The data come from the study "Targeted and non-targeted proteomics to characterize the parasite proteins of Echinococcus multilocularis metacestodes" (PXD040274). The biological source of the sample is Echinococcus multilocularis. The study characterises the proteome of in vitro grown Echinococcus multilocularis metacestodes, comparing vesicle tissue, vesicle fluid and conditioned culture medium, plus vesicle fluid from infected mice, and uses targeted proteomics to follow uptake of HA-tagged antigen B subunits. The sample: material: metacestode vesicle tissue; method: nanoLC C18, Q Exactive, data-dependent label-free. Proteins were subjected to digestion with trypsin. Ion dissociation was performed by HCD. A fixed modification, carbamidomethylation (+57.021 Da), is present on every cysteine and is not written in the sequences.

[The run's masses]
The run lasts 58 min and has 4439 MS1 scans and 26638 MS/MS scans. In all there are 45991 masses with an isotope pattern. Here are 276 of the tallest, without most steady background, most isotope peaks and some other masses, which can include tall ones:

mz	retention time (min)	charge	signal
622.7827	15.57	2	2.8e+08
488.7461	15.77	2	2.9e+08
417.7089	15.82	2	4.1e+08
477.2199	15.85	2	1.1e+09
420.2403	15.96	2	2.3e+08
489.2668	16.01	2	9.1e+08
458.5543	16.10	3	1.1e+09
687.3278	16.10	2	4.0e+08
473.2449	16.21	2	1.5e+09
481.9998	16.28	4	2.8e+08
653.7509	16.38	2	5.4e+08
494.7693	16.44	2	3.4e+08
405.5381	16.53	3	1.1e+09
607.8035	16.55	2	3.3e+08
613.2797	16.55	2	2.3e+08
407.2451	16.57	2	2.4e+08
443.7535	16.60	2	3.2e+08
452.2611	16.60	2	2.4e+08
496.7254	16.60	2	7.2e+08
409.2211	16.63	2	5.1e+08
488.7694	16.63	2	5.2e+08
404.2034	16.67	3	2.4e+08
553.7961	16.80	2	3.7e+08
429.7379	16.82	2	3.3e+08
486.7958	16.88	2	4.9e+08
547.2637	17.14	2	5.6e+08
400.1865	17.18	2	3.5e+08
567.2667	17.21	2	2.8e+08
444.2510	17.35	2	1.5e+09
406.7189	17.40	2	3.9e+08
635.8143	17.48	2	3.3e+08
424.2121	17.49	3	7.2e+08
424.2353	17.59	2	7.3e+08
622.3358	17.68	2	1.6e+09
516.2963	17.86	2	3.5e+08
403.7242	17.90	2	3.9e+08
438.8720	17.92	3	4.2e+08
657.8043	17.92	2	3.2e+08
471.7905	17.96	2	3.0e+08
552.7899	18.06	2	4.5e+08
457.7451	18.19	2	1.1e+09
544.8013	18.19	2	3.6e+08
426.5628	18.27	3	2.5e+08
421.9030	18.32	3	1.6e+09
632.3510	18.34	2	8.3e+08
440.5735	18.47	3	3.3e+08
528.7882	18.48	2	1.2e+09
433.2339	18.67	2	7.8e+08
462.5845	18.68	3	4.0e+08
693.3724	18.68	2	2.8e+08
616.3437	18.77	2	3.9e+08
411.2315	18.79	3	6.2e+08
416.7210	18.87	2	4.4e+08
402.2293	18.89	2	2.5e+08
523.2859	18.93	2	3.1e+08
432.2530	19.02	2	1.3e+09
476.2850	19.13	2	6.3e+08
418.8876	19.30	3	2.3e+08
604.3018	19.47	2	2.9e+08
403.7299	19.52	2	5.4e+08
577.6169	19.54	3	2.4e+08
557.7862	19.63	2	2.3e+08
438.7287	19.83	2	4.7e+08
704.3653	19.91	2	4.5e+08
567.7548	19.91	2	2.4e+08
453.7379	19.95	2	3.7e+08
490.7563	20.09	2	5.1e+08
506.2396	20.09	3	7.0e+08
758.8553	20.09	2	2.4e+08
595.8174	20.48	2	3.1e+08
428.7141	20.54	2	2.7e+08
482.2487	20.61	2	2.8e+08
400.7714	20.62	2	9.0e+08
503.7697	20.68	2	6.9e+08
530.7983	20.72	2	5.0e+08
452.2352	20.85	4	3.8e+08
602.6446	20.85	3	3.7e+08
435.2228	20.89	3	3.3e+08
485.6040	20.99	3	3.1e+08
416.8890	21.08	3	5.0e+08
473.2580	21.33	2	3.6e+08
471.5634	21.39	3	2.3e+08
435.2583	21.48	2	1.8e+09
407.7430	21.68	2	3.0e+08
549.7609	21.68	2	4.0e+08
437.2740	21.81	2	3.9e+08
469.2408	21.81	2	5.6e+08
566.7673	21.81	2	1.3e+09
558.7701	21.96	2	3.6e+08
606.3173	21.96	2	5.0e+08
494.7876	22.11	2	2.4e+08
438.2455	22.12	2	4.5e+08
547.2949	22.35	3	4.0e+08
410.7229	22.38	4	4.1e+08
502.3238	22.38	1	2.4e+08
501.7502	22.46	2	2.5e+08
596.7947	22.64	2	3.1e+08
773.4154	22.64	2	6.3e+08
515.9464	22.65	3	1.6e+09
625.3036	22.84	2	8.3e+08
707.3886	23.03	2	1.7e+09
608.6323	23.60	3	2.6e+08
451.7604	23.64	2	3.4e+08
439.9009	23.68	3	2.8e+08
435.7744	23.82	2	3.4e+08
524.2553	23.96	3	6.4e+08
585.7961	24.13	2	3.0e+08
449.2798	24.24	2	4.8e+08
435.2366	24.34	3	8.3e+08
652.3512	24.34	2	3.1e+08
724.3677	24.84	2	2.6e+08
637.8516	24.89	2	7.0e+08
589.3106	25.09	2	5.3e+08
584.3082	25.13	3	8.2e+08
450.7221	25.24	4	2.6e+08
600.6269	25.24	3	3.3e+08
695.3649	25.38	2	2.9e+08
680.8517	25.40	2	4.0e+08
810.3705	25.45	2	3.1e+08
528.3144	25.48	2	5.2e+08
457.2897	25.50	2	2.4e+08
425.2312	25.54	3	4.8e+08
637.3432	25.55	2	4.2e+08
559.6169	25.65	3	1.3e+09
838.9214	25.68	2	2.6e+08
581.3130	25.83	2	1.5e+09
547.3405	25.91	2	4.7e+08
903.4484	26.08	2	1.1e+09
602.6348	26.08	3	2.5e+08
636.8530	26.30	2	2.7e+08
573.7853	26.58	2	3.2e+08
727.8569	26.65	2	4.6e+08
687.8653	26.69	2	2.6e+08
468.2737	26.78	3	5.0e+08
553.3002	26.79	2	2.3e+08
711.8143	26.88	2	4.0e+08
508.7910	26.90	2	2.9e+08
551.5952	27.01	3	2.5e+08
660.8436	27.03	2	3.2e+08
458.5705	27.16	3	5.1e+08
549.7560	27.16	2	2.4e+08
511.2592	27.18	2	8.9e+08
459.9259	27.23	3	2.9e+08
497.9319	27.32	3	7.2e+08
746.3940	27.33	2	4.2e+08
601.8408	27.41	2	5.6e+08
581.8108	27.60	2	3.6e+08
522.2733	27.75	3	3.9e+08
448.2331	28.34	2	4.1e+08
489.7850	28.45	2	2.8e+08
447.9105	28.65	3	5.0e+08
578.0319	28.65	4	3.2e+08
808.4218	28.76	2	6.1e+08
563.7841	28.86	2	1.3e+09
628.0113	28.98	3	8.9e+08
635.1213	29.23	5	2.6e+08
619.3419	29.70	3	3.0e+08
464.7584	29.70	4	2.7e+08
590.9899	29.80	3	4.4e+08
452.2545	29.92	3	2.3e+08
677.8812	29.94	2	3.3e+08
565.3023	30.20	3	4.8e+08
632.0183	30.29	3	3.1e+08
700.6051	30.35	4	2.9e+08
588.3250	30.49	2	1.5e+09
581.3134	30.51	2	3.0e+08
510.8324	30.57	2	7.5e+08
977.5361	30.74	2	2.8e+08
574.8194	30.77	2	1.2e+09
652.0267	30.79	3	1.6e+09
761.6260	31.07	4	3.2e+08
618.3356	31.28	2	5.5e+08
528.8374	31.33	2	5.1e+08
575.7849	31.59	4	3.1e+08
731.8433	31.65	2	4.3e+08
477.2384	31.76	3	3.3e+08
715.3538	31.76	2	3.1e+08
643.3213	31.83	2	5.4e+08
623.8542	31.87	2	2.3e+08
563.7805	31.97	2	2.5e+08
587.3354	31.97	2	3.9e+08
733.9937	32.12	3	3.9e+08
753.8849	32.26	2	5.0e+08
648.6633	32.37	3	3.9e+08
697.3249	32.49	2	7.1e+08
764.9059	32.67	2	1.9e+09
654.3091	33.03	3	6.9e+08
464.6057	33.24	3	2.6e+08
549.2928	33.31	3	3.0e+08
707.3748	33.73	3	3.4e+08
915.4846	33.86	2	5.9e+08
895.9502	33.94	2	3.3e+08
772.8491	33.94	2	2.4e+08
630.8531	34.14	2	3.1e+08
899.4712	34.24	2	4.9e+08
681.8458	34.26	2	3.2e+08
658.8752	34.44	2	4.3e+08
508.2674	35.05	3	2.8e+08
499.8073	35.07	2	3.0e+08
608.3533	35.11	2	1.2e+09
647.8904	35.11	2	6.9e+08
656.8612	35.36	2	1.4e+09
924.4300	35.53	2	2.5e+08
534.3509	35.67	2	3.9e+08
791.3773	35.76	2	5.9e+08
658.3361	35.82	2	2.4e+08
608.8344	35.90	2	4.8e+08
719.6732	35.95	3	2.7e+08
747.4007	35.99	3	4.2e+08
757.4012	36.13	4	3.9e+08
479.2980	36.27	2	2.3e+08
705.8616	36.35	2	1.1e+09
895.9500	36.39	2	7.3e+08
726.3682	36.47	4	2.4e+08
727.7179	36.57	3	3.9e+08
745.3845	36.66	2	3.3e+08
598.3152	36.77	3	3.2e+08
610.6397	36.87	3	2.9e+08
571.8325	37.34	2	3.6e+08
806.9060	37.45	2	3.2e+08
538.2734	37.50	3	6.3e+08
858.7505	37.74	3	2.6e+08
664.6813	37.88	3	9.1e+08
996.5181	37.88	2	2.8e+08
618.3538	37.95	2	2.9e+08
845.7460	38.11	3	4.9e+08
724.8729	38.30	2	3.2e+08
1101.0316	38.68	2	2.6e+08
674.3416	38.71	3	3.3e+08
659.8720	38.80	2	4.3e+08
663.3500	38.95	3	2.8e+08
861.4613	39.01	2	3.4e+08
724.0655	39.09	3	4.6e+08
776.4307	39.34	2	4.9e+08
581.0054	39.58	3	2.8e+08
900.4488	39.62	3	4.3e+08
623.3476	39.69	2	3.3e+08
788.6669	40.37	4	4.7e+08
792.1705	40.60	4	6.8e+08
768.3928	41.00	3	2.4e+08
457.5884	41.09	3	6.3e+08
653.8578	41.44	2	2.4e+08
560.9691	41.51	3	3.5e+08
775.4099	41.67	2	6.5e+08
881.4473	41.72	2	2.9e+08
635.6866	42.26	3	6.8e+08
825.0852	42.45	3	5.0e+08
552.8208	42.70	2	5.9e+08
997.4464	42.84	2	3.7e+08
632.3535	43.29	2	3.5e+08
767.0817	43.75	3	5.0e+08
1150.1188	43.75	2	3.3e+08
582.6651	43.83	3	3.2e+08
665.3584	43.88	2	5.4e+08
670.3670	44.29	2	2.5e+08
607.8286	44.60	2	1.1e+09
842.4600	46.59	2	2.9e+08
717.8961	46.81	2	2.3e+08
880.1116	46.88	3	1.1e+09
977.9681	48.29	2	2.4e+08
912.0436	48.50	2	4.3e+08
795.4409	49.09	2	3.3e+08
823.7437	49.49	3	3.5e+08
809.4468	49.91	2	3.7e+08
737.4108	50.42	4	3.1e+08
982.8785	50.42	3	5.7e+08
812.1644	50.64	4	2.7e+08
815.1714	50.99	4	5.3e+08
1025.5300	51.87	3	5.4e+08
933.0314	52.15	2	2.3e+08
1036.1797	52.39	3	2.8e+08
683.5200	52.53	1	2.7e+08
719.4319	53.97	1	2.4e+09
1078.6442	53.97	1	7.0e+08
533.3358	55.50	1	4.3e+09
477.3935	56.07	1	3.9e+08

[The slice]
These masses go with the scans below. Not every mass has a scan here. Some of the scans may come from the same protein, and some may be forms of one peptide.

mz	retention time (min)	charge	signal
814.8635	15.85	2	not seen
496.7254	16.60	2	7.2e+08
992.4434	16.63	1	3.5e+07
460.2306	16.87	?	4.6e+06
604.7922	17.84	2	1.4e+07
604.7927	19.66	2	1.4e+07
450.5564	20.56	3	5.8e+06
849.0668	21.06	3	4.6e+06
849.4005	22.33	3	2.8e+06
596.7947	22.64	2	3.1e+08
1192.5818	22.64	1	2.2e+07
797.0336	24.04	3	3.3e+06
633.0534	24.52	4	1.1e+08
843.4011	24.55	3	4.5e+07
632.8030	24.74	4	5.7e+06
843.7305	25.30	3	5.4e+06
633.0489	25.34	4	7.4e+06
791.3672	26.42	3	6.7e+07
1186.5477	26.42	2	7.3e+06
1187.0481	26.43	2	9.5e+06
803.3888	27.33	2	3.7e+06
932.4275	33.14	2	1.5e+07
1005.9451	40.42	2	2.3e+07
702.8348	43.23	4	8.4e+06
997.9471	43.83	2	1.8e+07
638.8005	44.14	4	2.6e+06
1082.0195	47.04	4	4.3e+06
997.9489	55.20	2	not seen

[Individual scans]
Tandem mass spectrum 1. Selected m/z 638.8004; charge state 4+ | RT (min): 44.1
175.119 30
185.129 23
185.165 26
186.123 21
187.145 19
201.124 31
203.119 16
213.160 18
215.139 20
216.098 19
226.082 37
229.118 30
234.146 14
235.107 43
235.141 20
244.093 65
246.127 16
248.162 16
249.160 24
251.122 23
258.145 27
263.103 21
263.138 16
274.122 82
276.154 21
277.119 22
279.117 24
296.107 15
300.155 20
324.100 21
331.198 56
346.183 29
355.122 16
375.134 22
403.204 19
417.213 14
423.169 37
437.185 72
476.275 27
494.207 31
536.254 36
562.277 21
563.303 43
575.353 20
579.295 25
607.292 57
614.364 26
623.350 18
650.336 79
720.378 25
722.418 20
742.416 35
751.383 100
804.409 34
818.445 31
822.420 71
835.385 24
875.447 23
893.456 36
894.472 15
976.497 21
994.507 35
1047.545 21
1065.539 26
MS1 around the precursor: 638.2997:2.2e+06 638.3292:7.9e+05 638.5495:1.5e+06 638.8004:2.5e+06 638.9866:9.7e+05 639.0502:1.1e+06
Annotation: 276.154: y2; 476.275: y4; 563.303: y5; 650.336: y6; 751.383: y7; 822.420: y8; 893.456: y9; 994.507: y10; 1065.539: y11; 274.122: b2; 437.185: b3; 536.254: b4; 607.292: b5; 720.378: b6; 258.145: y2-H2O; 804.409: y8-H2O; 403.204: y8-NH3^2; 875.447: y9-H2O; 976.497: y10-H2O; 246.127: a2; 579.295: a5; 185.129: int(AL); 201.124: int(SL); 216.098: int(EN-CO); 226.082: int(EN-H2O); 229.118: int(LD); 235.107: int(DF-CO); 244.093: int(EN); 263.103: int(DF); 263.138: int(YV); 277.119: int(FE); 296.107: int(CY-CO); 300.155: int(ALD); 324.100: int(CY); 375.134: int(NEM); 423.169: int(CYV); 494.207: int(CYVA)
Rank 1: LCYVALDFENEMATAATSSSLEK picked at isotope +2 (almost certain)
Source protein: Actin cytoplasmic A3 (EmuJ_000407200, A0A068XX95)

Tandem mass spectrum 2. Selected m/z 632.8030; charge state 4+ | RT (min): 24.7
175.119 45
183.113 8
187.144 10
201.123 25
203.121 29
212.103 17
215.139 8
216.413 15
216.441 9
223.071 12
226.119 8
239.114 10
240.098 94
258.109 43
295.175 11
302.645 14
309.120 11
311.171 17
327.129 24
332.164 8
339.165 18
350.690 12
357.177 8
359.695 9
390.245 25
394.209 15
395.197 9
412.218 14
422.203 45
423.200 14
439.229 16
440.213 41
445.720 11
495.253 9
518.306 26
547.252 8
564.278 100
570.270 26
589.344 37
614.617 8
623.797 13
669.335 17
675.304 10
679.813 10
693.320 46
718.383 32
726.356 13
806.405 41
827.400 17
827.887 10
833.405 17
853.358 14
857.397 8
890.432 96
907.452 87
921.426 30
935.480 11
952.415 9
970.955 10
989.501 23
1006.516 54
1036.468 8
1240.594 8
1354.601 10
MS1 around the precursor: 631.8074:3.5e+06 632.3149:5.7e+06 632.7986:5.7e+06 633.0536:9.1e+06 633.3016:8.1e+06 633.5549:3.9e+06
Annotation: 175.119: y1; 390.245: y3; 518.306: y4; 589.344: y5; 295.175: y5^2; 718.383: y6; 359.695: y6^2; 833.405: y7; 890.432: y8; 445.720: y8^2; 989.501: y9; 495.253: y9^2; 827.400: y15^2; 921.426: y17^2; 614.617: y17^3; 970.955: y18^2; 1036.468: y19^2; 350.690: y6-H2O^2; 239.114: b2-H2O; 240.098: b2-NH3; 327.129: b3-NH3; 439.229: b4-H2O; 440.213: b4-NH3; 570.270: b5-H2O; 669.335: b6-H2O; 726.356: b7-H2O; 857.397: b8-H2O; 679.813: b13-H2O^2; 183.113: int(SI-H2O); 201.123: int(SI); 332.164: int(SIM)
Rank 1: QQSIMVGMGNKDSYVGDEAQSKR (almost certain)
Source protein: Actin cytoplasmic A3 (EmuJ_000407200, A0A068XX95)

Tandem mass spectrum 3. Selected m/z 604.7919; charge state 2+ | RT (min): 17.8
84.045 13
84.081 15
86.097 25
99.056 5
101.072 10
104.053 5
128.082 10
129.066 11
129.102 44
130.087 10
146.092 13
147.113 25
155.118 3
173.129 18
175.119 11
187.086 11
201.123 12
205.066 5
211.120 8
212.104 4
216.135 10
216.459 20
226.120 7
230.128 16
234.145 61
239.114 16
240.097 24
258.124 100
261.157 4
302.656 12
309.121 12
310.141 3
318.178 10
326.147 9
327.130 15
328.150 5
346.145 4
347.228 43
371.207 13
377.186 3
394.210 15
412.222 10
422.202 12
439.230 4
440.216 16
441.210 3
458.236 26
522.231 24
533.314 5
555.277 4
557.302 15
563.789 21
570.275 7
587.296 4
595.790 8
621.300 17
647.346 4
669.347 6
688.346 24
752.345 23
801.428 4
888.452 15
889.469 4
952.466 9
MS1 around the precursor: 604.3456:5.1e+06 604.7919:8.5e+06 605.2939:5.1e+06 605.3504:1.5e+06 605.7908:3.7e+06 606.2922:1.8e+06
Annotation: 147.113: y1; 261.157: y2; 318.178: y3; 522.231: y5; 621.300: y6; 752.345: y7; 952.466: y9; 129.102: y1-H2O; 130.087: y1-NH3; 458.236: y5-CH4SO; 557.302: y6-CH4SO; 688.346: y7-CH4SO; 801.428: y8-CH4SO; 239.114: b2-H2O; 240.097: b2-NH3; 326.147: b3-H2O; 327.130: b3-NH3; 439.230: b4-H2O; 440.216: b4-NH3; 570.275: b5-H2O; 669.347: b6-H2O; 101.072: a1; 595.790: parent-H2O^2; 84.045: immonium Q-NH3; 84.081: immonium K-NH3; 86.097: immonium L/I; 104.053: immonium M
Rank 1: QQSIMVGM(ox)GNK (almost certain)
Source protein: Actin cytoplasmic A3 (EmuJ_000407200, A0A068XX95)

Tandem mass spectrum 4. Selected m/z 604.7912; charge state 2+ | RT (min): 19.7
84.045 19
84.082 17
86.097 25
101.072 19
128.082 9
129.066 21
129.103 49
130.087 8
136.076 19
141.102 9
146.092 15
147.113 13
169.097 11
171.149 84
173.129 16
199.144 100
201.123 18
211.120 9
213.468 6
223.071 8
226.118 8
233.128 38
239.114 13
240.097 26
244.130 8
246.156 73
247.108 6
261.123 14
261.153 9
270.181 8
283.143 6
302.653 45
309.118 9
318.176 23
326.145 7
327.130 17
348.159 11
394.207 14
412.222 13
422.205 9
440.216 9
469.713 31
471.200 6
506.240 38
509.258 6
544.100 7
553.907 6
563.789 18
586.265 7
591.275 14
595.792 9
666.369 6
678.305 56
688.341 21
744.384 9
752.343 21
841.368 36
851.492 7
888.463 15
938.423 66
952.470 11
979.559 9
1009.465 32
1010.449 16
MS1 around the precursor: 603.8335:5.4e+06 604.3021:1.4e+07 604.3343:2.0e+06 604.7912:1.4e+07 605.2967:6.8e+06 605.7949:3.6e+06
The same precursor as scan 3, but 2 min later. A modification may sit on another residue here, which would move the fragments between the two sites. Recurring here: scan 3's y1, y2, y3, y7 and y9.
Annotation: 147.113: y1; 261.153: y2; 318.176: y3; 506.240: y5; 752.343: y7; 952.470: y9; 129.103: y1-H2O; 130.087: y1-NH3; 244.130: y2-NH3; 688.341: y7-CH4SO; 888.463: y9-CH4SO; 239.114: b2-H2O; 240.097: b2-NH3; 326.145: b3-H2O; 327.130: b3-NH3; 440.216: b4-NH3; 586.265: b5-H2O; 101.072: a1; 595.792: parent-H2O^2; 348.159: int(SIM(ox)); 84.045: immonium Q-NH3; 84.082: immonium K-NH3; 86.097: immonium L/I
Rank 1: QQSIM(ox)VGMGNK (almost certain)
Source protein: Actin cytoplasmic A3 (EmuJ_000407200, A0A068XX95)
Further peaks fit a co-eluting peptide: VVAPYSTEDAR (2+, m/z 604.30): 199.144: b2; 246.156: y2; 270.181: b3; 591.275: y5; 678.305: y6; 841.368: y7; 938.423: y8; 1009.465: y9

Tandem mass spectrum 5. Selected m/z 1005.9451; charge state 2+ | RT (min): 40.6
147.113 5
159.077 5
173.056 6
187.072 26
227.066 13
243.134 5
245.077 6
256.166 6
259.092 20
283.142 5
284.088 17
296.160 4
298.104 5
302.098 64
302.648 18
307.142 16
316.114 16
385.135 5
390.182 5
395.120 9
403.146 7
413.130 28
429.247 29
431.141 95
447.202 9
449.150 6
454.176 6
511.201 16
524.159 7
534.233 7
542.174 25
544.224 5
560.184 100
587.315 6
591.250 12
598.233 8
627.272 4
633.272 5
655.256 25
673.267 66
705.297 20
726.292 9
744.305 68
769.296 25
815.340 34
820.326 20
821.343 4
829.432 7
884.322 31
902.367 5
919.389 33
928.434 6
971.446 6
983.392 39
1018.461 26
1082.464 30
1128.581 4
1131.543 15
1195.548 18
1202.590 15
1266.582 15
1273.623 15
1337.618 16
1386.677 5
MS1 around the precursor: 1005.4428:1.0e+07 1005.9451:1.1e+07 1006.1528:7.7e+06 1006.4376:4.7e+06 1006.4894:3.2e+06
Annotation: 147.113: y1; 307.142: y2; 454.176: y3; 511.201: y4; 598.233: y5; 655.256: y6; 769.296: y7; 884.322: y8; 983.392: y9; 1082.464: y10; 1195.548: y11; 390.182: y3-CH4SO; 447.202: y4-CH4SO; 534.233: y5-CH4SO; 705.297: y7-CH4SO; 820.326: y8-CH4SO; 919.389: y9-CH4SO; 1018.461: y10-CH4SO; 1131.543: y11-CH4SO
Rank 1: (ac)-M(ox)AEEVTPLVVDNGSGM(ox)CK (almost certain)
Source protein: Actin cytoplasmic A3 (EmuJ_000407200, A0A068XX95)

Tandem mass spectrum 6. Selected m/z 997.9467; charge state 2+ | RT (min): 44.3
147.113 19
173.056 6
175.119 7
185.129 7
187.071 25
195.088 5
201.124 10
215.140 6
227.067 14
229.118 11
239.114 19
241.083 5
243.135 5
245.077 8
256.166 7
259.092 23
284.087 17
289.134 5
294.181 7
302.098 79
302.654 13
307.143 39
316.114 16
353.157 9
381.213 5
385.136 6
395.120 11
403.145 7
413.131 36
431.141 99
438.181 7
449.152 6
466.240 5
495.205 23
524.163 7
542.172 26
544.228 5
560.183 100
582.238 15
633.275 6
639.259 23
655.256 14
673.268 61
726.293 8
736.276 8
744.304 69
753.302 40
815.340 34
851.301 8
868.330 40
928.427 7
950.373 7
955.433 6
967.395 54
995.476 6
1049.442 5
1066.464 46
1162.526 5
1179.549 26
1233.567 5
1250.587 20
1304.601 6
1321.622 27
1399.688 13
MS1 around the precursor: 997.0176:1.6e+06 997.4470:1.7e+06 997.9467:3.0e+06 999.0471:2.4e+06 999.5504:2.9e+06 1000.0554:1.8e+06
Compared with scan 5, the neutral mass is about 16.00 Da lighter. The peaks in common include scan 5's y1 and y2. Moved by the same mass: that scan's y3 to 438.181, y4 to 495.205, y5 to 582.238, y6 to 639.259, y7 to 753.302.
Annotation: 147.113: y1; 307.143: y2; 438.181: y3; 495.205: y4; 582.238: y5; 639.259: y6; 753.302: y7; 868.330: y8; 967.395: y9; 1066.464: y10; 1179.549: y11; 289.134: y2-H2O; 736.276: y7-NH3; 851.301: y8-NH3; 950.373: y9-NH3; 1049.442: y10-NH3; 1162.526: y11-NH3
Rank 1: (ac)-M(ox)AEEVTPLVVDNGSGMCK (almost certain)
Source protein: Actin cytoplasmic A3 (EmuJ_000407200, A0A068XX95)

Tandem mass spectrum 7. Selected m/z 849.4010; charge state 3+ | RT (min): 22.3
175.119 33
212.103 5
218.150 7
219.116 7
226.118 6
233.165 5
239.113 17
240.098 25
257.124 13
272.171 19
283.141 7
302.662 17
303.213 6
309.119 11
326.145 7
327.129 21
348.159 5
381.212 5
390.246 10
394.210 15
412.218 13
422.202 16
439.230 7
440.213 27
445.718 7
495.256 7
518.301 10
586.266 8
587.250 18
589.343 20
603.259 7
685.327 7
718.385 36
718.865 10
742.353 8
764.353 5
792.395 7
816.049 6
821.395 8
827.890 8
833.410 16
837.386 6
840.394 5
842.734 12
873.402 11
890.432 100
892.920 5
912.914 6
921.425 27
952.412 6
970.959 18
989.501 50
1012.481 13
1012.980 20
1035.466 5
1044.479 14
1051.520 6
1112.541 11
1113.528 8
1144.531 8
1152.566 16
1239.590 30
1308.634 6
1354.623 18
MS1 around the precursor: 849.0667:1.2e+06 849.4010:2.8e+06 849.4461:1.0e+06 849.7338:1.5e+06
Annotation: 175.119: y1; 303.213: y2; 390.246: y3; 518.301: y4; 589.343: y5; 718.385: y6; 833.410: y7; 890.432: y8; 445.718: y8^2; 989.501: y9; 495.256: y9^2; 1152.566: y10; 1239.590: y11; 1354.623: y12; 892.920: y16^2; 921.425: y17^2; 970.959: y18^2; 1044.479: y19^2; 1144.531: y21^2; 257.124: b2; 827.890: b15^2; 912.914: y17-NH3^2; 1012.481: y19-CH4SO^2; 1035.466: y19-H2O^2; 1112.541: y21-CH4SO^2; 239.113: b2-H2O; 240.098: b2-NH3; 326.145: b3-H2O; 327.129: b3-NH3; 439.230: b4-H2O; 440.213: b4-NH3; 586.266: b5-H2O; 587.250: b5-NH3; 685.327: b6-H2O; 742.353: b7-H2O; 873.402: b8-H2O; 842.734: parent-H2O^3; 348.159: int(SIM(ox)); 1012.980: y19-CH4SO^2 isotope
Rank 1: QQSIM(ox)VGMGNKDSYVGDEAQSKR picked at isotope +2 (almost certain)
Source protein: Actin cytoplasmic A3 (EmuJ_000407200, A0A068XX95)

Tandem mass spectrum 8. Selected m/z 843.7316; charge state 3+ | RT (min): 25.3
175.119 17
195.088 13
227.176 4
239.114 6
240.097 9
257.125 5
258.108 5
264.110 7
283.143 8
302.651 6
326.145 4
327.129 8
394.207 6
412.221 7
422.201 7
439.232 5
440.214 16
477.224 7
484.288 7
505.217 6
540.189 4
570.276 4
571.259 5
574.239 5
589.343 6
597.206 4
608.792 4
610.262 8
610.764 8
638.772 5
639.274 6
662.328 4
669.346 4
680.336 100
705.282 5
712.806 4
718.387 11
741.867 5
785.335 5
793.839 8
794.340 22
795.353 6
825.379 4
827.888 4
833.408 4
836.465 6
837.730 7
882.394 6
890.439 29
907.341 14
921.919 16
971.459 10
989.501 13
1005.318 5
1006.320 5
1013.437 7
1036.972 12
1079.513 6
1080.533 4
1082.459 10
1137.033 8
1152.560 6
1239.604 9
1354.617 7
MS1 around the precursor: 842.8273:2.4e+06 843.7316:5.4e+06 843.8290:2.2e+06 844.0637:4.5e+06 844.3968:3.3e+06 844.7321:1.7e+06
Annotation: 175.119: y1; 589.343: y5; 718.387: y6; 833.408: y7; 890.439: y8; 989.501: y9; 1152.560: y10; 1239.604: y11; 1354.617: y12; 741.867: y13^2; 257.125: b2; 239.114: b2-H2O; 240.097: b2-NH3; 326.145: b3-H2O; 327.129: b3-NH3; 439.232: b4-H2O; 440.214: b4-NH3; 570.276: b5-H2O; 571.259: b5-NH3; 669.346: b6-H2O; 837.730: parent-NH3^3
Rank 1: QQSIMVGMGNKDSYVGDEAQSKR picked at isotope +1 (highly likely)
Source protein: Actin cytoplasmic A3 (EmuJ_000407200, A0A068XX95)

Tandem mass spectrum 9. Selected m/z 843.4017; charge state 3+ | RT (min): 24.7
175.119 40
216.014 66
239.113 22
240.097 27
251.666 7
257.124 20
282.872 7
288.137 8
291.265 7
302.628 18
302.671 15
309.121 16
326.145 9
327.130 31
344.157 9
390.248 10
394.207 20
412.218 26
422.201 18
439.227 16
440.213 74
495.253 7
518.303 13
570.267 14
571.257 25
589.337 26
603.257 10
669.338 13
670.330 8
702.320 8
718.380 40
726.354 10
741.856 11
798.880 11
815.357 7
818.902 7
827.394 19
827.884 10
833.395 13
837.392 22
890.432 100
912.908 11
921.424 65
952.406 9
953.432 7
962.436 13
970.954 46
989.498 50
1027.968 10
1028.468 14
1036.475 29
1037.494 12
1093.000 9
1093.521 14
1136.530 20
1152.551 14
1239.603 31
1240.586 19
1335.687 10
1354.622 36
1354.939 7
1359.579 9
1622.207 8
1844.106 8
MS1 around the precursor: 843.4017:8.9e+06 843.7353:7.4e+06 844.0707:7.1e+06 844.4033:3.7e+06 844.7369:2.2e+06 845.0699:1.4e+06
The same neutral mass as scan 2, at another charge and at about the same time. Shared peaks include that scan's y7, y8, y9, y9^2, y15^2, y17^2, y18^2 and y19^2.
Annotation: 175.119: y1; 390.248: y3; 518.303: y4; 589.337: y5; 718.380: y6; 833.395: y7; 890.432: y8; 989.498: y9; 495.253: y9^2; 1152.551: y10; 1239.603: y11; 1354.622: y12; 741.856: y13^2; 798.880: y14^2; 827.394: y15^2; 921.424: y17^2; 970.954: y18^2; 1036.475: y19^2; 1136.530: y21^2; 257.124: b2; 344.157: b3; 912.908: y17-NH3^2; 962.436: y18-NH3^2; 1027.968: y19-NH3^2; 239.113: b2-H2O; 240.097: b2-NH3; 326.145: b3-H2O; 327.130: b3-NH3; 439.227: b4-H2O; 440.213: b4-NH3; 570.267: b5-H2O; 571.257: b5-NH3; 669.338: b6-H2O; 670.330: b6-NH3; 726.354: b7-H2O; 1028.468: b10-H2O; 1359.579: b13-NH3; 837.392: parent-H2O^3; 288.137: int(MVG)
Rank 1: QQSIMVGMGNKDSYVGDEAQSKR (almost certain)
Source protein: Actin cytoplasmic A3 (EmuJ_000407200, A0A068XX95)

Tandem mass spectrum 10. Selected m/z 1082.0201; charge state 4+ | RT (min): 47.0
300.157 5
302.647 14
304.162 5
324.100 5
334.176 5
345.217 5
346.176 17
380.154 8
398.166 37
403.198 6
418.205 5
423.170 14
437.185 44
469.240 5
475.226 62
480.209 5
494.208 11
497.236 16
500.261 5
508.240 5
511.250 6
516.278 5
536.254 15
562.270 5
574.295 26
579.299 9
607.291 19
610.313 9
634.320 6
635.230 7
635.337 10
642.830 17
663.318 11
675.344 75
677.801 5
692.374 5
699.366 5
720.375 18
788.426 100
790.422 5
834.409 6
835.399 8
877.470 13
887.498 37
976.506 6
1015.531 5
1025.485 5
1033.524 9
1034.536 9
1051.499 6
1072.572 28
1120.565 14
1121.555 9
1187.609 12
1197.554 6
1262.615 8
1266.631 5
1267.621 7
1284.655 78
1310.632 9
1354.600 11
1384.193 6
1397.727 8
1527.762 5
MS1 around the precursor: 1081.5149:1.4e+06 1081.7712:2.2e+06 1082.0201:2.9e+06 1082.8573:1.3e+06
Annotation: 304.162: y2; 418.205: y3; 475.226: y4; 574.295: y5; 675.344: y6; 788.426: y7; 887.498: y8; 1072.572: y10; 1187.609: y11; 1284.655: y12; 642.830: y12^2; 1397.727: y13; 437.185: b3; 536.254: b4; 607.291: b5; 720.375: b6; 835.399: b7; 1354.600: b11; 1267.621: y12-NH3; 634.320: y12-NH3^2; 579.299: a5; 300.157: int(ALD); 324.100: int(CY); 334.176: int(YVA); 398.166: int(PDGQ); 423.170: int(CYV); 494.208: int(CYVA); 497.236: int(PDGQV)
Rank 1: LCYVALDFENEMATAATSSSLEKTYELPDGQVITVGNER picked at isotope +3 (highly likely)
Source protein: Actin cytoplasmic A3 (EmuJ_000407200, A0A068XX95)

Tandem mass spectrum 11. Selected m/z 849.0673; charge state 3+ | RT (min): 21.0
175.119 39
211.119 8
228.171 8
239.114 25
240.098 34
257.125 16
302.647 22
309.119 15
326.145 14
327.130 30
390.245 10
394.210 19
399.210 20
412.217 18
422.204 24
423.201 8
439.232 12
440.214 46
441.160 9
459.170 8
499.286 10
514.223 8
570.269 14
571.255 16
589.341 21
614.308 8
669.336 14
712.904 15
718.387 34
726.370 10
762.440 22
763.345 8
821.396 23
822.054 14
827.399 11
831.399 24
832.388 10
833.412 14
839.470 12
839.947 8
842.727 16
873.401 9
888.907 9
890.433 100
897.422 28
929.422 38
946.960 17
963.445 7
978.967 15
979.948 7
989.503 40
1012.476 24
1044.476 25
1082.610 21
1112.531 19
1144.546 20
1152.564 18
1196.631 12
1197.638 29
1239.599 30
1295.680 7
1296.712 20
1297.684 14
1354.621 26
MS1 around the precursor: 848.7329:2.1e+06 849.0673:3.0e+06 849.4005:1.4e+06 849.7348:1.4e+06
Annotation: 175.119: y1; 390.245: y3; 589.341: y5; 718.387: y6; 833.412: y7; 890.433: y8; 989.503: y9; 1152.564: y10; 1239.599: y11; 1354.621: y12; 827.399: y15^2; 929.422: y17^2; 978.967: y18^2; 1044.476: y19^2; 1144.546: y21^2; 257.125: b2; 897.422: y17-CH4SO^2; 946.960: y18-CH4SO^2; 1012.476: y19-CH4SO^2; 1112.531: y21-CH4SO^2; 239.114: b2-H2O; 240.098: b2-NH3; 326.145: b3-H2O; 327.130: b3-NH3; 439.232: b4-H2O; 440.214: b4-NH3; 570.269: b5-H2O; 571.255: b5-NH3; 669.336: b6-H2O; 726.370: b7-H2O; 873.401: b8-H2O; 842.727: parent-H2O^3
Rank 1: QQSIMVGM(ox)GNKDSYVGDEAQSKR picked at isotope +1 (almost certain)
Source protein: Actin cytoplasmic A3 (EmuJ_000407200, A0A068XX95)

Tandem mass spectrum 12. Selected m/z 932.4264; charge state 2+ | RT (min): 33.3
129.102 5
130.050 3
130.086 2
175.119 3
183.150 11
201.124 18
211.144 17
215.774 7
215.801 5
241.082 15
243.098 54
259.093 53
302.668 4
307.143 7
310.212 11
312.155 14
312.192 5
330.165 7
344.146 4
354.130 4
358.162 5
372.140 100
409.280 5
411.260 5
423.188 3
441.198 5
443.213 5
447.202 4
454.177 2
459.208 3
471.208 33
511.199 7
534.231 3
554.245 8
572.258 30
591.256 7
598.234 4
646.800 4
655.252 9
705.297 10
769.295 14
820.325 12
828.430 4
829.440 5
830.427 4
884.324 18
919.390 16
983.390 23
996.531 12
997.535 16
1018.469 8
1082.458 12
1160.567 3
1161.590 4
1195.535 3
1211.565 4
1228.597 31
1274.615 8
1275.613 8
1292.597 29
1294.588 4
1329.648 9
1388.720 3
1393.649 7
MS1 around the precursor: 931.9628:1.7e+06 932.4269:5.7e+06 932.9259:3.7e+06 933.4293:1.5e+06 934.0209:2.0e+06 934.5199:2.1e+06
Compared with scan 5, this peptide measures about 147.04 Da lighter. The peaks in common include scan 5's y4, y5, y6, y7, y8, y9, y10 and y11.
Annotation: 307.143: y2; 454.177: y3; 511.199: y4; 598.234: y5; 655.252: y6; 769.295: y7; 884.324: y8; 983.390: y9; 1082.458: y10; 1195.535: y11; 1292.597: y12; 646.800: y12^2; 1393.649: y13; 243.098: b2; 372.140: b3; 471.208: b4; 572.258: b5; 129.102: y1-H2O; 130.086: y1-NH3; 447.202: y4-CH4SO; 534.231: y5-CH4SO; 591.256: y6-CH4SO; 705.297: y7-CH4SO; 820.325: y8-CH4SO; 919.390: y9-CH4SO; 1228.597: y12-CH4SO; 1329.648: y13-CH4SO; 354.130: b3-H2O; 554.245: b5-H2O; 344.146: a3; 443.213: a4; 183.150: int(PL-CO); 201.124: int(VT); 211.144: int(PL); 241.082: int(EE-H2O); 259.093: int(EE); 310.212: int(PLV); 312.155: int(EVT-H2O); 312.192: int(TPL); 330.165: int(EVT); 358.162: int(EEV); 409.280: int(PLVV); 411.260: int(VTPL); 459.208: int(EEVT)
Rank 1: (ac)-AEEVTPLVVDNGSGM(ox)CK (almost certain)
Source protein: Actin cytoplasmic A3 (EmuJ_000407200, A0A068XX95)

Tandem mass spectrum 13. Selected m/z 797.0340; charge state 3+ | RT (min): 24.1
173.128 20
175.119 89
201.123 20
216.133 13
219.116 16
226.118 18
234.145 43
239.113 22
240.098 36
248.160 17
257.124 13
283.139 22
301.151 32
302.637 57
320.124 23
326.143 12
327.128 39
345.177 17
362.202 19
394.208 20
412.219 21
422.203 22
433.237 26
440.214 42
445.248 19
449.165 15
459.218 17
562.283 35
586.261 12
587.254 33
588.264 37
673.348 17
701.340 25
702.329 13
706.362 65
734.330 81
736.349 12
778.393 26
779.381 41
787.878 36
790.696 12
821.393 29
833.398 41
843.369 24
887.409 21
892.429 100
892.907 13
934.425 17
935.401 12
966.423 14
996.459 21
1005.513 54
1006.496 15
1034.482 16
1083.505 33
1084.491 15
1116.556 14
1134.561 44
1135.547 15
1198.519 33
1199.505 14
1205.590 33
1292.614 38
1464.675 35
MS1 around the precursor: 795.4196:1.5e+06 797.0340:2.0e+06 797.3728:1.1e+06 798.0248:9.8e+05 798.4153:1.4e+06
Annotation: 234.145: y2; 362.202: y3; 433.237: y4; 562.283: y5; 734.330: y7; 833.398: y8; 996.459: y9; 1083.505: y10; 1198.519: y11; 843.369: y16^2; 892.907: y17^2; 966.423: y18^2; 257.124: b2; 216.133: y2-H2O; 345.177: y3-NH3; 934.425: y18-CH4SO^2; 239.113: b2-H2O; 240.098: b2-NH3; 326.143: b3-H2O; 327.128: b3-NH3; 440.214: b4-NH3; 586.261: b5-H2O; 587.254: b5-NH3; 790.696: parent-H2O^3
Rank 1: QQSIM(ox)VGMGNKDSYVGDEAQSK picked at isotope +1 (almost certain)
Source protein: Actin cytoplasmic A3 (EmuJ_000407200, A0A068XX95)

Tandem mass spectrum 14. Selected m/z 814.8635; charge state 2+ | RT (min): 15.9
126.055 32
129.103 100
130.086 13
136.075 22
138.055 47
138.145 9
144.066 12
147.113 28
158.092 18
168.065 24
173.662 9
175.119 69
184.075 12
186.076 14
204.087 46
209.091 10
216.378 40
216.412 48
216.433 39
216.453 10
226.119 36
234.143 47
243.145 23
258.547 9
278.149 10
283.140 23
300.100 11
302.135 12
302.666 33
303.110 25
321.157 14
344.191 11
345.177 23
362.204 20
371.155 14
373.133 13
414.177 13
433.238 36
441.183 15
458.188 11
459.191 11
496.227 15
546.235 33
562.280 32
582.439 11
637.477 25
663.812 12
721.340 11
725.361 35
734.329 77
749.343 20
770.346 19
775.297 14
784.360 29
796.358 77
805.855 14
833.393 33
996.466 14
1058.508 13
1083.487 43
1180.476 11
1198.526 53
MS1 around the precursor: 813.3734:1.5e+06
Annotation: 147.113: y1; 234.143: y2; 362.204: y3; 433.238: y4; 562.280: y5; 734.329: y7; 833.393: y8; 996.466: y9; 1083.487: y10; 1198.526: y11; 663.812: y12^2; 749.343: y14^2; 303.110: b3; 546.235: b5; 129.103: y1-H2O; 130.086: y1-NH3; 344.191: y3-H2O; 345.177: y3-NH3; 414.177: b4-NH3; 805.855: parent-H2O^2; 373.133: int(GDEA); 136.075: immonium Y
Rank 1: MGNKDSYVGDEAQSK (almost certain)
Source protein: Actin cytoplasmic A3 (EmuJ_000407200, A0A068XX95)

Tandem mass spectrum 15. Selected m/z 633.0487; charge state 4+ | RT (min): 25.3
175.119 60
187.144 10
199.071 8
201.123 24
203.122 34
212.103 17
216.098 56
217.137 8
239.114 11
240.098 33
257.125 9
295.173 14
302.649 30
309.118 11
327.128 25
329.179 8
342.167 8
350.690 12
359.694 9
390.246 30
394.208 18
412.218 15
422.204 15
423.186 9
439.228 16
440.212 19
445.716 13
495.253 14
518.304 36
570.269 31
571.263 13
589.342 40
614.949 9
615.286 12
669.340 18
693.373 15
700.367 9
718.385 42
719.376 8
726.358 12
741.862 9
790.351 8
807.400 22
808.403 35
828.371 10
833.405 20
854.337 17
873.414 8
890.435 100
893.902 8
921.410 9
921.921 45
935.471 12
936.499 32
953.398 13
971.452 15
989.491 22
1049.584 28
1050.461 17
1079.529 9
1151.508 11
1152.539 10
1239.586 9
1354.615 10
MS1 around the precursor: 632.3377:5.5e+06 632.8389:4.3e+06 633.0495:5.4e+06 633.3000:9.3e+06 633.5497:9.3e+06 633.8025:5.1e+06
Relative to scan 9, the neutral mass is about 0.98 Da heavier. Recurring here: that scan's y6, y7, y8, y9, y9^2, y11, y12 and y13^2. Shifted by that mass, divided by the ion's charge: that scan's y17^2 to 921.921, y18^2 to 971.452.
Annotation: 175.119: y1; 390.246: y3; 518.304: y4; 589.342: y5; 295.173: y5^2; 718.385: y6; 359.694: y6^2; 833.405: y7; 890.435: y8; 445.716: y8^2; 989.491: y9; 495.253: y9^2; 1239.586: y11; 1354.615: y12; 741.862: y13^2; 921.921: y17^2; 614.949: y17^3; 971.452: y18^2; 257.125: b2; 700.367: y6-H2O; 350.690: y6-H2O^2; 873.414: y8-NH3; 239.114: b2-H2O; 240.098: b2-NH3; 327.128: b3-NH3; 439.228: b4-H2O; 440.212: b4-NH3; 570.269: b5-H2O; 571.263: b5-NH3; 669.340: b6-H2O; 726.358: b7-H2O; 201.123: int(SI); 216.098: int(QS); 329.179: int(QSI); 615.286: y17^3 isotope
Rank 1: QQSIMVGMGN(deam)KDSYVGDEAQSKR (highly likely)
Source protein: Actin cytoplasmic A3 (EmuJ_000407200, A0A068XX95)

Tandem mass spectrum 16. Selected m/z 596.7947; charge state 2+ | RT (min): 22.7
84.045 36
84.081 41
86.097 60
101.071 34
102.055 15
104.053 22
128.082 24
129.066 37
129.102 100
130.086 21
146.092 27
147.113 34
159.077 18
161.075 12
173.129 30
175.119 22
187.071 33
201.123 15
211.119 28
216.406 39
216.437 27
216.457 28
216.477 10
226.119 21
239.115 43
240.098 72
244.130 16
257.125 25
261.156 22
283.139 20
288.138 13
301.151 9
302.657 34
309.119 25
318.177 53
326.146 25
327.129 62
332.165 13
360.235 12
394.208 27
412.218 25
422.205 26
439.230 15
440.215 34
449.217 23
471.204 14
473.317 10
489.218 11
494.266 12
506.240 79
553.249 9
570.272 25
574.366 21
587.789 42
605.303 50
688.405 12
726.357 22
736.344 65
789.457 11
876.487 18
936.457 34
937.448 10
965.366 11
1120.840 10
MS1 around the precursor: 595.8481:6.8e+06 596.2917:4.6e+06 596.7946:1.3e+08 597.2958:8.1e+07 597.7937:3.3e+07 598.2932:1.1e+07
Compared with scan 4, the neutral mass is about 15.99 Da lighter. Recurring here: scan 4's y1, y2, y3 and y5. Moved by the same mass: that scan's y7 to 736.344, y9 to 936.457.
Annotation: 147.113: y1; 261.156: y2; 318.177: y3; 449.217: y4; 506.240: y5; 605.303: y6; 736.344: y7; 936.457: y9; 257.125: b2; 129.102: y1-H2O; 130.086: y1-NH3; 244.130: y2-NH3; 301.151: y3-NH3; 239.115: b2-H2O; 240.098: b2-NH3; 326.146: b3-H2O; 327.129: b3-NH3; 439.230: b4-H2O; 440.215: b4-NH3; 570.272: b5-H2O; 726.357: b7-H2O; 101.071: a1; 587.789: parent-H2O^2; 173.129: int(SI-CO); 201.123: int(SI); 288.138: int(MVG); 332.165: int(SIM); 84.045: immonium Q-NH3; 84.081: immonium K-NH3; 86.097: immonium L/I; 104.053: immonium M
Rank 1: QQSIMVGMGNK (almost certain)
Source protein: Actin cytoplasmic A3 (EmuJ_000407200, A0A068XX95)

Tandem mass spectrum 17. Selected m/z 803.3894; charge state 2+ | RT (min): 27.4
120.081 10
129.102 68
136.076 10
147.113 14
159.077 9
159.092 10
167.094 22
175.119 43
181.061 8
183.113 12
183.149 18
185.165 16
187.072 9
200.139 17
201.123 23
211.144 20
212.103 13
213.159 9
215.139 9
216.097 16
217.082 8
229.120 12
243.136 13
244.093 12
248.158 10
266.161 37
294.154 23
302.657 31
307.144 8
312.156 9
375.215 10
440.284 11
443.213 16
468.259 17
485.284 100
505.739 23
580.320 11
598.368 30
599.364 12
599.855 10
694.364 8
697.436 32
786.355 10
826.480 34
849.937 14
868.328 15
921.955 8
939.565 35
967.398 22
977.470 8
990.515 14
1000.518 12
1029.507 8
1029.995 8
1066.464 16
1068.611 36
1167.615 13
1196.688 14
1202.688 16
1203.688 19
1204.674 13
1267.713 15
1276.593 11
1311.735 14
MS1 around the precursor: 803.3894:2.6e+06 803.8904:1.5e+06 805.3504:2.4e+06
Compared with scan 6, this peptide measures about 389.11 Da lighter. The peaks in common include that scan's y1, y2, y8, y9 and y10.
Annotation: 147.113: y1; 307.144: y2; 868.328: y8; 967.398: y9; 1066.464: y10; 1276.593: y12; 229.120: b2; 129.102: y1-H2O; 312.156: b3-H2O; 201.123: a2
Rank 1: EVTPLVVDNGSGMCK (highly likely)
Source protein: Actin cytoplasmic A3 (EmuJ_000407200, A0A068XX95)

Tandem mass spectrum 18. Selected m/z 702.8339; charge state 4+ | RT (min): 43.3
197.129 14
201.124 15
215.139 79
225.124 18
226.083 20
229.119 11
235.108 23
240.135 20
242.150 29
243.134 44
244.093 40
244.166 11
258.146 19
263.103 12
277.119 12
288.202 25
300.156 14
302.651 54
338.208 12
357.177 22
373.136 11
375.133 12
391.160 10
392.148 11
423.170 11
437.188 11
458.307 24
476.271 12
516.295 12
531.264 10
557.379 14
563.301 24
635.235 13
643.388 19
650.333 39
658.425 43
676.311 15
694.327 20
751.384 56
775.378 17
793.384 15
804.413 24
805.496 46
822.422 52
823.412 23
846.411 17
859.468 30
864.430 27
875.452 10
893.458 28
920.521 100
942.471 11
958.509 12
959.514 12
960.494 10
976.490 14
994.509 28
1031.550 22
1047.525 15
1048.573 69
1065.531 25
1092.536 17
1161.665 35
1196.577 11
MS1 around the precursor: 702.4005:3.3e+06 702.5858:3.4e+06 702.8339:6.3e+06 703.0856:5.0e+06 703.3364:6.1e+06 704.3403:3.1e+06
Annotation: 476.271: y4; 563.301: y5; 650.333: y6; 751.384: y7; 822.422: y8; 893.458: y9; 994.509: y10; 1065.531: y11; 1196.577: y12; 258.146: b2; 531.264: b4; 694.327: b5; 793.384: b6; 864.430: b7; 1092.536: b9; 804.413: y8-H2O; 875.452: y9-H2O; 976.490: y10-H2O; 1047.525: y11-H2O; 240.135: b2-H2O; 676.311: b5-H2O; 775.378: b6-H2O; 846.411: b7-H2O; 959.514: b8-H2O; 960.494: b8-NH3; 300.156: int(ALD); 373.136: int(ENE); 375.133: int(NEM); 391.160: int(FEN); 392.148: int(DFE); 423.170: int(CYV); 437.188: int(LCY)
Rank 1: EKLCYVALDFENEMATAATSSSLEK picked at isotope +1 (highly likely)
Source protein: Actin cytoplasmic A3 (EmuJ_000407200, A0A068XX95)

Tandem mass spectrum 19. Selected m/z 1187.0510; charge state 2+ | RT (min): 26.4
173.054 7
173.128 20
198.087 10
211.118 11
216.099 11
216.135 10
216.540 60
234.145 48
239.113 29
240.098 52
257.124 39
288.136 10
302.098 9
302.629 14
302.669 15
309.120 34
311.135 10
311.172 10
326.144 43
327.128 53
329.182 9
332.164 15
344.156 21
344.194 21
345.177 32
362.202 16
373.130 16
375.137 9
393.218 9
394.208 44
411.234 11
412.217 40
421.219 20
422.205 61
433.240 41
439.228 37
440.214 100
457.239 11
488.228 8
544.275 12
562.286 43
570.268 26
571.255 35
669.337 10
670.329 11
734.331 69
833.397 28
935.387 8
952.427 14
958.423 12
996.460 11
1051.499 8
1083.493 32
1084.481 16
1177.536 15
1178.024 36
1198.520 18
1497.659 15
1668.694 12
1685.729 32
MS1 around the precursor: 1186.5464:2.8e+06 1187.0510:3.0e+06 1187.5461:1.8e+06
Annotation: 234.145: y2; 362.202: y3; 433.240: y4; 562.286: y5; 734.331: y7; 833.397: y8; 996.460: y9; 1083.493: y10; 1198.520: y11; 1685.729: y16; 958.423: y18^2; 257.124: b2; 344.156: b3; 457.239: b4; 216.135: y2-H2O; 344.194: y3-H2O; 345.177: y3-NH3; 544.275: y5-H2O; 239.113: b2-H2O; 240.098: b2-NH3; 326.144: b3-H2O; 327.128: b3-NH3; 439.228: b4-H2O; 440.214: b4-NH3; 570.268: b5-H2O; 571.255: b5-NH3; 669.337: b6-H2O; 1177.536: parent-H2O^2; 1178.024: parent-NH3^2; 173.054: int(GD); 198.087: int(QS-H2O); 216.099: int(QS); 288.136: int(MVG); 302.098: int(GDE); 311.172: int(QSI-H2O); 329.182: int(QSI); 332.164: int(SIM)
Rank 1: QQSIMVGMGNKDSYVGDEAQSK picked at isotope +1 (almost certain)
Source protein: Actin cytoplasmic A3 (EmuJ_000407200, A0A068XX95)

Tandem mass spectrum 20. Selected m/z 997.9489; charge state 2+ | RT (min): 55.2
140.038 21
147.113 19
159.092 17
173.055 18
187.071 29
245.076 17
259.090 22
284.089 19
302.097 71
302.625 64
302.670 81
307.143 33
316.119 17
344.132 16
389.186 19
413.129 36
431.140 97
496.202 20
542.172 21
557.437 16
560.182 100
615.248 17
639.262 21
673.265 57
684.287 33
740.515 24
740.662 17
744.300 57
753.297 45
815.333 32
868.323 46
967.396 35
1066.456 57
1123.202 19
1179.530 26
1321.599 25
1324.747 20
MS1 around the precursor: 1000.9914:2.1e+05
The same precursor as scan 6, but 11 min later. Shared peaks include scan 6's y1, y2, y6, y7, y8, y9, y10 and y11.
Annotation: 147.113: y1; 307.143: y2; 639.262: y6; 753.297: y7; 868.323: y8; 967.396: y9; 1066.456: y10; 1179.530: y11
Rank 1: (ac)-M(ox)AEEVTPLVVDNGSGMCK (highly likely)
Source protein: Actin cytoplasmic A3 (EmuJ_000407200, A0A068XX95)

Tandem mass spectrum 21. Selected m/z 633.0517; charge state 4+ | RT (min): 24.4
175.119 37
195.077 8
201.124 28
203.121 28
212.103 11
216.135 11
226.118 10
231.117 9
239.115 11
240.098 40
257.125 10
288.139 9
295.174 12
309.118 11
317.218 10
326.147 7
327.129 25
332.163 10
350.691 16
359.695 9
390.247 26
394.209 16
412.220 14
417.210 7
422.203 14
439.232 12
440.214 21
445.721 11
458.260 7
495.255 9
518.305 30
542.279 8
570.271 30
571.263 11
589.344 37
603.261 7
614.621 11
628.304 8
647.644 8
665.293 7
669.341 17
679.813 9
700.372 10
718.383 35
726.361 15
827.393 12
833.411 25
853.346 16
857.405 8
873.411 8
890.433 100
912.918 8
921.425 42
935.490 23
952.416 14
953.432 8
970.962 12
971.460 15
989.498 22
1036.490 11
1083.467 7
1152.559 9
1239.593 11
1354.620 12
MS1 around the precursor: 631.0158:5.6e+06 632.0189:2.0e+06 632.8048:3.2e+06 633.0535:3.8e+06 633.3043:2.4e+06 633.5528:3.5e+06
Annotation: 175.119: y1; 390.247: y3; 518.305: y4; 589.344: y5; 295.174: y5^2; 718.383: y6; 359.695: y6^2; 833.411: y7; 417.210: y7^2; 890.433: y8; 445.721: y8^2; 989.498: y9; 495.255: y9^2; 1152.559: y10; 1239.593: y11; 1354.620: y12; 827.393: y15^2; 921.425: y17^2; 614.621: y17^3; 970.962: y18^2; 647.644: y18^3; 1036.490: y19^2; 257.125: b2; 700.372: y6-H2O; 350.691: y6-H2O^2; 873.411: y8-NH3; 912.918: y17-NH3^2; 239.115: b2-H2O; 240.098: b2-NH3; 326.147: b3-H2O; 327.129: b3-NH3; 439.232: b4-H2O; 440.214: b4-NH3; 570.271: b5-H2O; 669.341: b6-H2O; 726.361: b7-H2O; 857.405: b8-H2O; 679.813: b13-H2O^2; 628.304: parent-H2O^4; 201.124: int(SI); 203.121: int(MV-CO); 216.135: int(SK); 231.117: int(MV); 288.139: int(MVG); 332.163: int(SIM); 971.460: y18^2 isotope
Rank 1: QQSIMVGMGNKDSYVGDEAQSKR picked at isotope +1 (almost certain)
Source protein: Actin cytoplasmic A3 (EmuJ_000407200, A0A068XX95)

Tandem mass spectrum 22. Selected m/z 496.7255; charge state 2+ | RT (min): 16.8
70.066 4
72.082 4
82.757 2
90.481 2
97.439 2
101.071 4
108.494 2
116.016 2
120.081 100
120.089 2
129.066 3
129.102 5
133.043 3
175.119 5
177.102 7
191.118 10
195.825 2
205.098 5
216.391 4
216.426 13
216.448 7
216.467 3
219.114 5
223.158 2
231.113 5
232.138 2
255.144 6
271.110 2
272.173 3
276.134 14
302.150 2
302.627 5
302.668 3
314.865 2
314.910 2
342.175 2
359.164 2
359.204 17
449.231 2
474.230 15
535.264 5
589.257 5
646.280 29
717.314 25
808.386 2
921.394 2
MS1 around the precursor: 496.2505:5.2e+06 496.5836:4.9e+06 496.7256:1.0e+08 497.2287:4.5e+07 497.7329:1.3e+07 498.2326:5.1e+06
Annotation: 175.119: y1; 272.173: y2; 359.204: y3; 474.230: y4; 589.257: y5; 646.280: y6; 717.314: y7; 359.164: y7^2; 921.394: y9; 129.066: b2; 276.134: b3; 255.144: y2-NH3; 342.175: y3-NH3; 101.071: a2; 177.102: int(GF-CO); 191.118: int(FA-CO); 205.098: int(GF); 219.114: int(FA); 70.066: immonium P; 120.081: immonium F
Rank 1: AGFAGDDSPR (almost certain)
Source protein: Actin cytoplasmic A3 (EmuJ_000407200, A0A068XX95)

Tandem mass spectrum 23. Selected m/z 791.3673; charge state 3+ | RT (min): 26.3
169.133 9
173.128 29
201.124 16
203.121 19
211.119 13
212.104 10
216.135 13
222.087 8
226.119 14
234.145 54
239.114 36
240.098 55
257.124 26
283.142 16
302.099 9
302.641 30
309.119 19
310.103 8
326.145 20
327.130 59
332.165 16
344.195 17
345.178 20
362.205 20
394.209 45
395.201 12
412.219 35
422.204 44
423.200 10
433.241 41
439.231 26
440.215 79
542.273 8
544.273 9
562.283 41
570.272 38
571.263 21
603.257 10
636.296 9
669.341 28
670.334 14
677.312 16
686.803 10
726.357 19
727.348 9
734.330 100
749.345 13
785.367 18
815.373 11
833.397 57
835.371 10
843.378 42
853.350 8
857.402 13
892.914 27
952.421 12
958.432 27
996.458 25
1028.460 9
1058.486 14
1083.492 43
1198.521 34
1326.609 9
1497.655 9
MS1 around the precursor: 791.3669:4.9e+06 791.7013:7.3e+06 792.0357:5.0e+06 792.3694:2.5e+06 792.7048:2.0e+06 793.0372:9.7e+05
Against scan 2, the neutral mass is about 156.10 Da lighter. Shifted by that mass: that scan's y3 to 234.145 (y2 here), y4 to 362.205 (y3 here), y5 to 433.241 (y4 here), y6 to 562.283 (y5 here), y7 to 677.312 (y6 here).
Annotation: 234.145: y2; 362.205: y3; 433.241: y4; 562.283: y5; 677.312: y6; 734.330: y7; 833.397: y8; 996.458: y9; 1083.492: y10; 1198.521: y11; 1326.609: y12; 749.345: y14^2; 843.378: y16^2; 892.914: y17^2; 958.432: y18^2; 1058.486: y20^2; 257.124: b2; 216.135: y2-H2O; 344.195: y3-H2O; 345.178: y3-NH3; 544.273: y5-H2O; 239.114: b2-H2O; 240.098: b2-NH3; 326.145: b3-H2O; 327.130: b3-NH3; 439.231: b4-H2O; 440.215: b4-NH3; 570.272: b5-H2O; 571.263: b5-NH3; 669.341: b6-H2O; 670.334: b6-NH3; 726.357: b7-H2O; 727.348: b7-NH3; 857.402: b8-H2O; 1028.460: b10-H2O; 636.296: b12-H2O^2; 785.367: parent-H2O^3; 173.128: int(SI-CO); 201.124: int(SI); 302.099: int(GDE); 332.165: int(SIM)
Rank 1: QQSIMVGMGNKDSYVGDEAQSK (almost certain)
Source protein: Actin cytoplasmic A3 (EmuJ_000407200, A0A068XX95)

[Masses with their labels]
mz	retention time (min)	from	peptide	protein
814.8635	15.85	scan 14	MGNKDSYVGDEAQSK	Actin cytoplasmic A3 (A0A068XX95)
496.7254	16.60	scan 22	AGFAGDDSPR	Actin cytoplasmic A3 (A0A068XX95)
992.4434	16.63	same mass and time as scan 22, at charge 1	AGFAGDDSPR	Actin cytoplasmic A3 (A0A068XX95)
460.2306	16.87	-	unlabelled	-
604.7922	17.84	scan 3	QQSIMVGM(ox)GNK	Actin cytoplasmic A3 (A0A068XX95)
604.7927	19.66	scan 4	QQSIM(ox)VGMGNK	Actin cytoplasmic A3 (A0A068XX95)
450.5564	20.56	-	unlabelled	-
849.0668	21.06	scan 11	QQSIMVGM(ox)GNKDSYVGDEAQSKR picked at isotope +1	Actin cytoplasmic A3 (A0A068XX95)
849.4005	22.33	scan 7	QQSIM(ox)VGMGNKDSYVGDEAQSKR picked at isotope +2	Actin cytoplasmic A3 (A0A068XX95)
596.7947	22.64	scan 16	QQSIMVGMGNK	Actin cytoplasmic A3 (A0A068XX95)
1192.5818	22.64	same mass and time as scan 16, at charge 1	QQSIMVGMGNK	Actin cytoplasmic A3 (A0A068XX95)
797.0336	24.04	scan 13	QQSIM(ox)VGMGNKDSYVGDEAQSK picked at isotope +1	Actin cytoplasmic A3 (A0A068XX95)
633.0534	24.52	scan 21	QQSIMVGMGNKDSYVGDEAQSKR picked at isotope +1	Actin cytoplasmic A3 (A0A068XX95)
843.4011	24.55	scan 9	QQSIMVGMGNKDSYVGDEAQSKR	Actin cytoplasmic A3 (A0A068XX95)
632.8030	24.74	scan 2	QQSIMVGMGNKDSYVGDEAQSKR	Actin cytoplasmic A3 (A0A068XX95)
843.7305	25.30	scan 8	QQSIMVGMGNKDSYVGDEAQSKR picked at isotope +1	Actin cytoplasmic A3 (A0A068XX95)
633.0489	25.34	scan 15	QQSIMVGMGN(deam)KDSYVGDEAQSKR	Actin cytoplasmic A3 (A0A068XX95)
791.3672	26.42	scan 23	QQSIMVGMGNKDSYVGDEAQSK	Actin cytoplasmic A3 (A0A068XX95)
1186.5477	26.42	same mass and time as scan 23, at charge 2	QQSIMVGMGNKDSYVGDEAQSK	Actin cytoplasmic A3 (A0A068XX95)
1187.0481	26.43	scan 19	QQSIMVGMGNKDSYVGDEAQSK picked at isotope +1	Actin cytoplasmic A3 (A0A068XX95)
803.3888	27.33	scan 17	EVTPLVVDNGSGMCK	Actin cytoplasmic A3 (A0A068XX95)
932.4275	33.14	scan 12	(ac)-AEEVTPLVVDNGSGM(ox)CK	Actin cytoplasmic A3 (A0A068XX95)
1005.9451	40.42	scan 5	(ac)-M(ox)AEEVTPLVVDNGSGM(ox)CK	Actin cytoplasmic A3 (A0A068XX95)
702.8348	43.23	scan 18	EKLCYVALDFENEMATAATSSSLEK picked at isotope +1	Actin cytoplasmic A3 (A0A068XX95)
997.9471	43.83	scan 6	(ac)-M(ox)AEEVTPLVVDNGSGMCK	Actin cytoplasmic A3 (A0A068XX95)
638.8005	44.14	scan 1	LCYVALDFENEMATAATSSSLEK picked at isotope +2	Actin cytoplasmic A3 (A0A068XX95)
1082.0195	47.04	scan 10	LCYVALDFENEMATAATSSSLEKTYELPDGQVITVGNER picked at isotope +3	Actin cytoplasmic A3 (A0A068XX95)
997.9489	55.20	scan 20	(ac)-M(ox)AEEVTPLVVDNGSGMCK	Actin cytoplasmic A3 (A0A068XX95)

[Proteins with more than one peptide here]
- Scans 1, 2, 3, 4, 5, 6, 7, 8, 9, 10, 11, 12, 13, 14, 15, 16, 17, 18, 19, 20, 21, 22 and 23: 11 peptides of Actin cytoplasmic A3 (EmuJ_000407200, A0A068XX95). These scans cover residues 1-28, 40-62 and 214-254 of its 375 residues.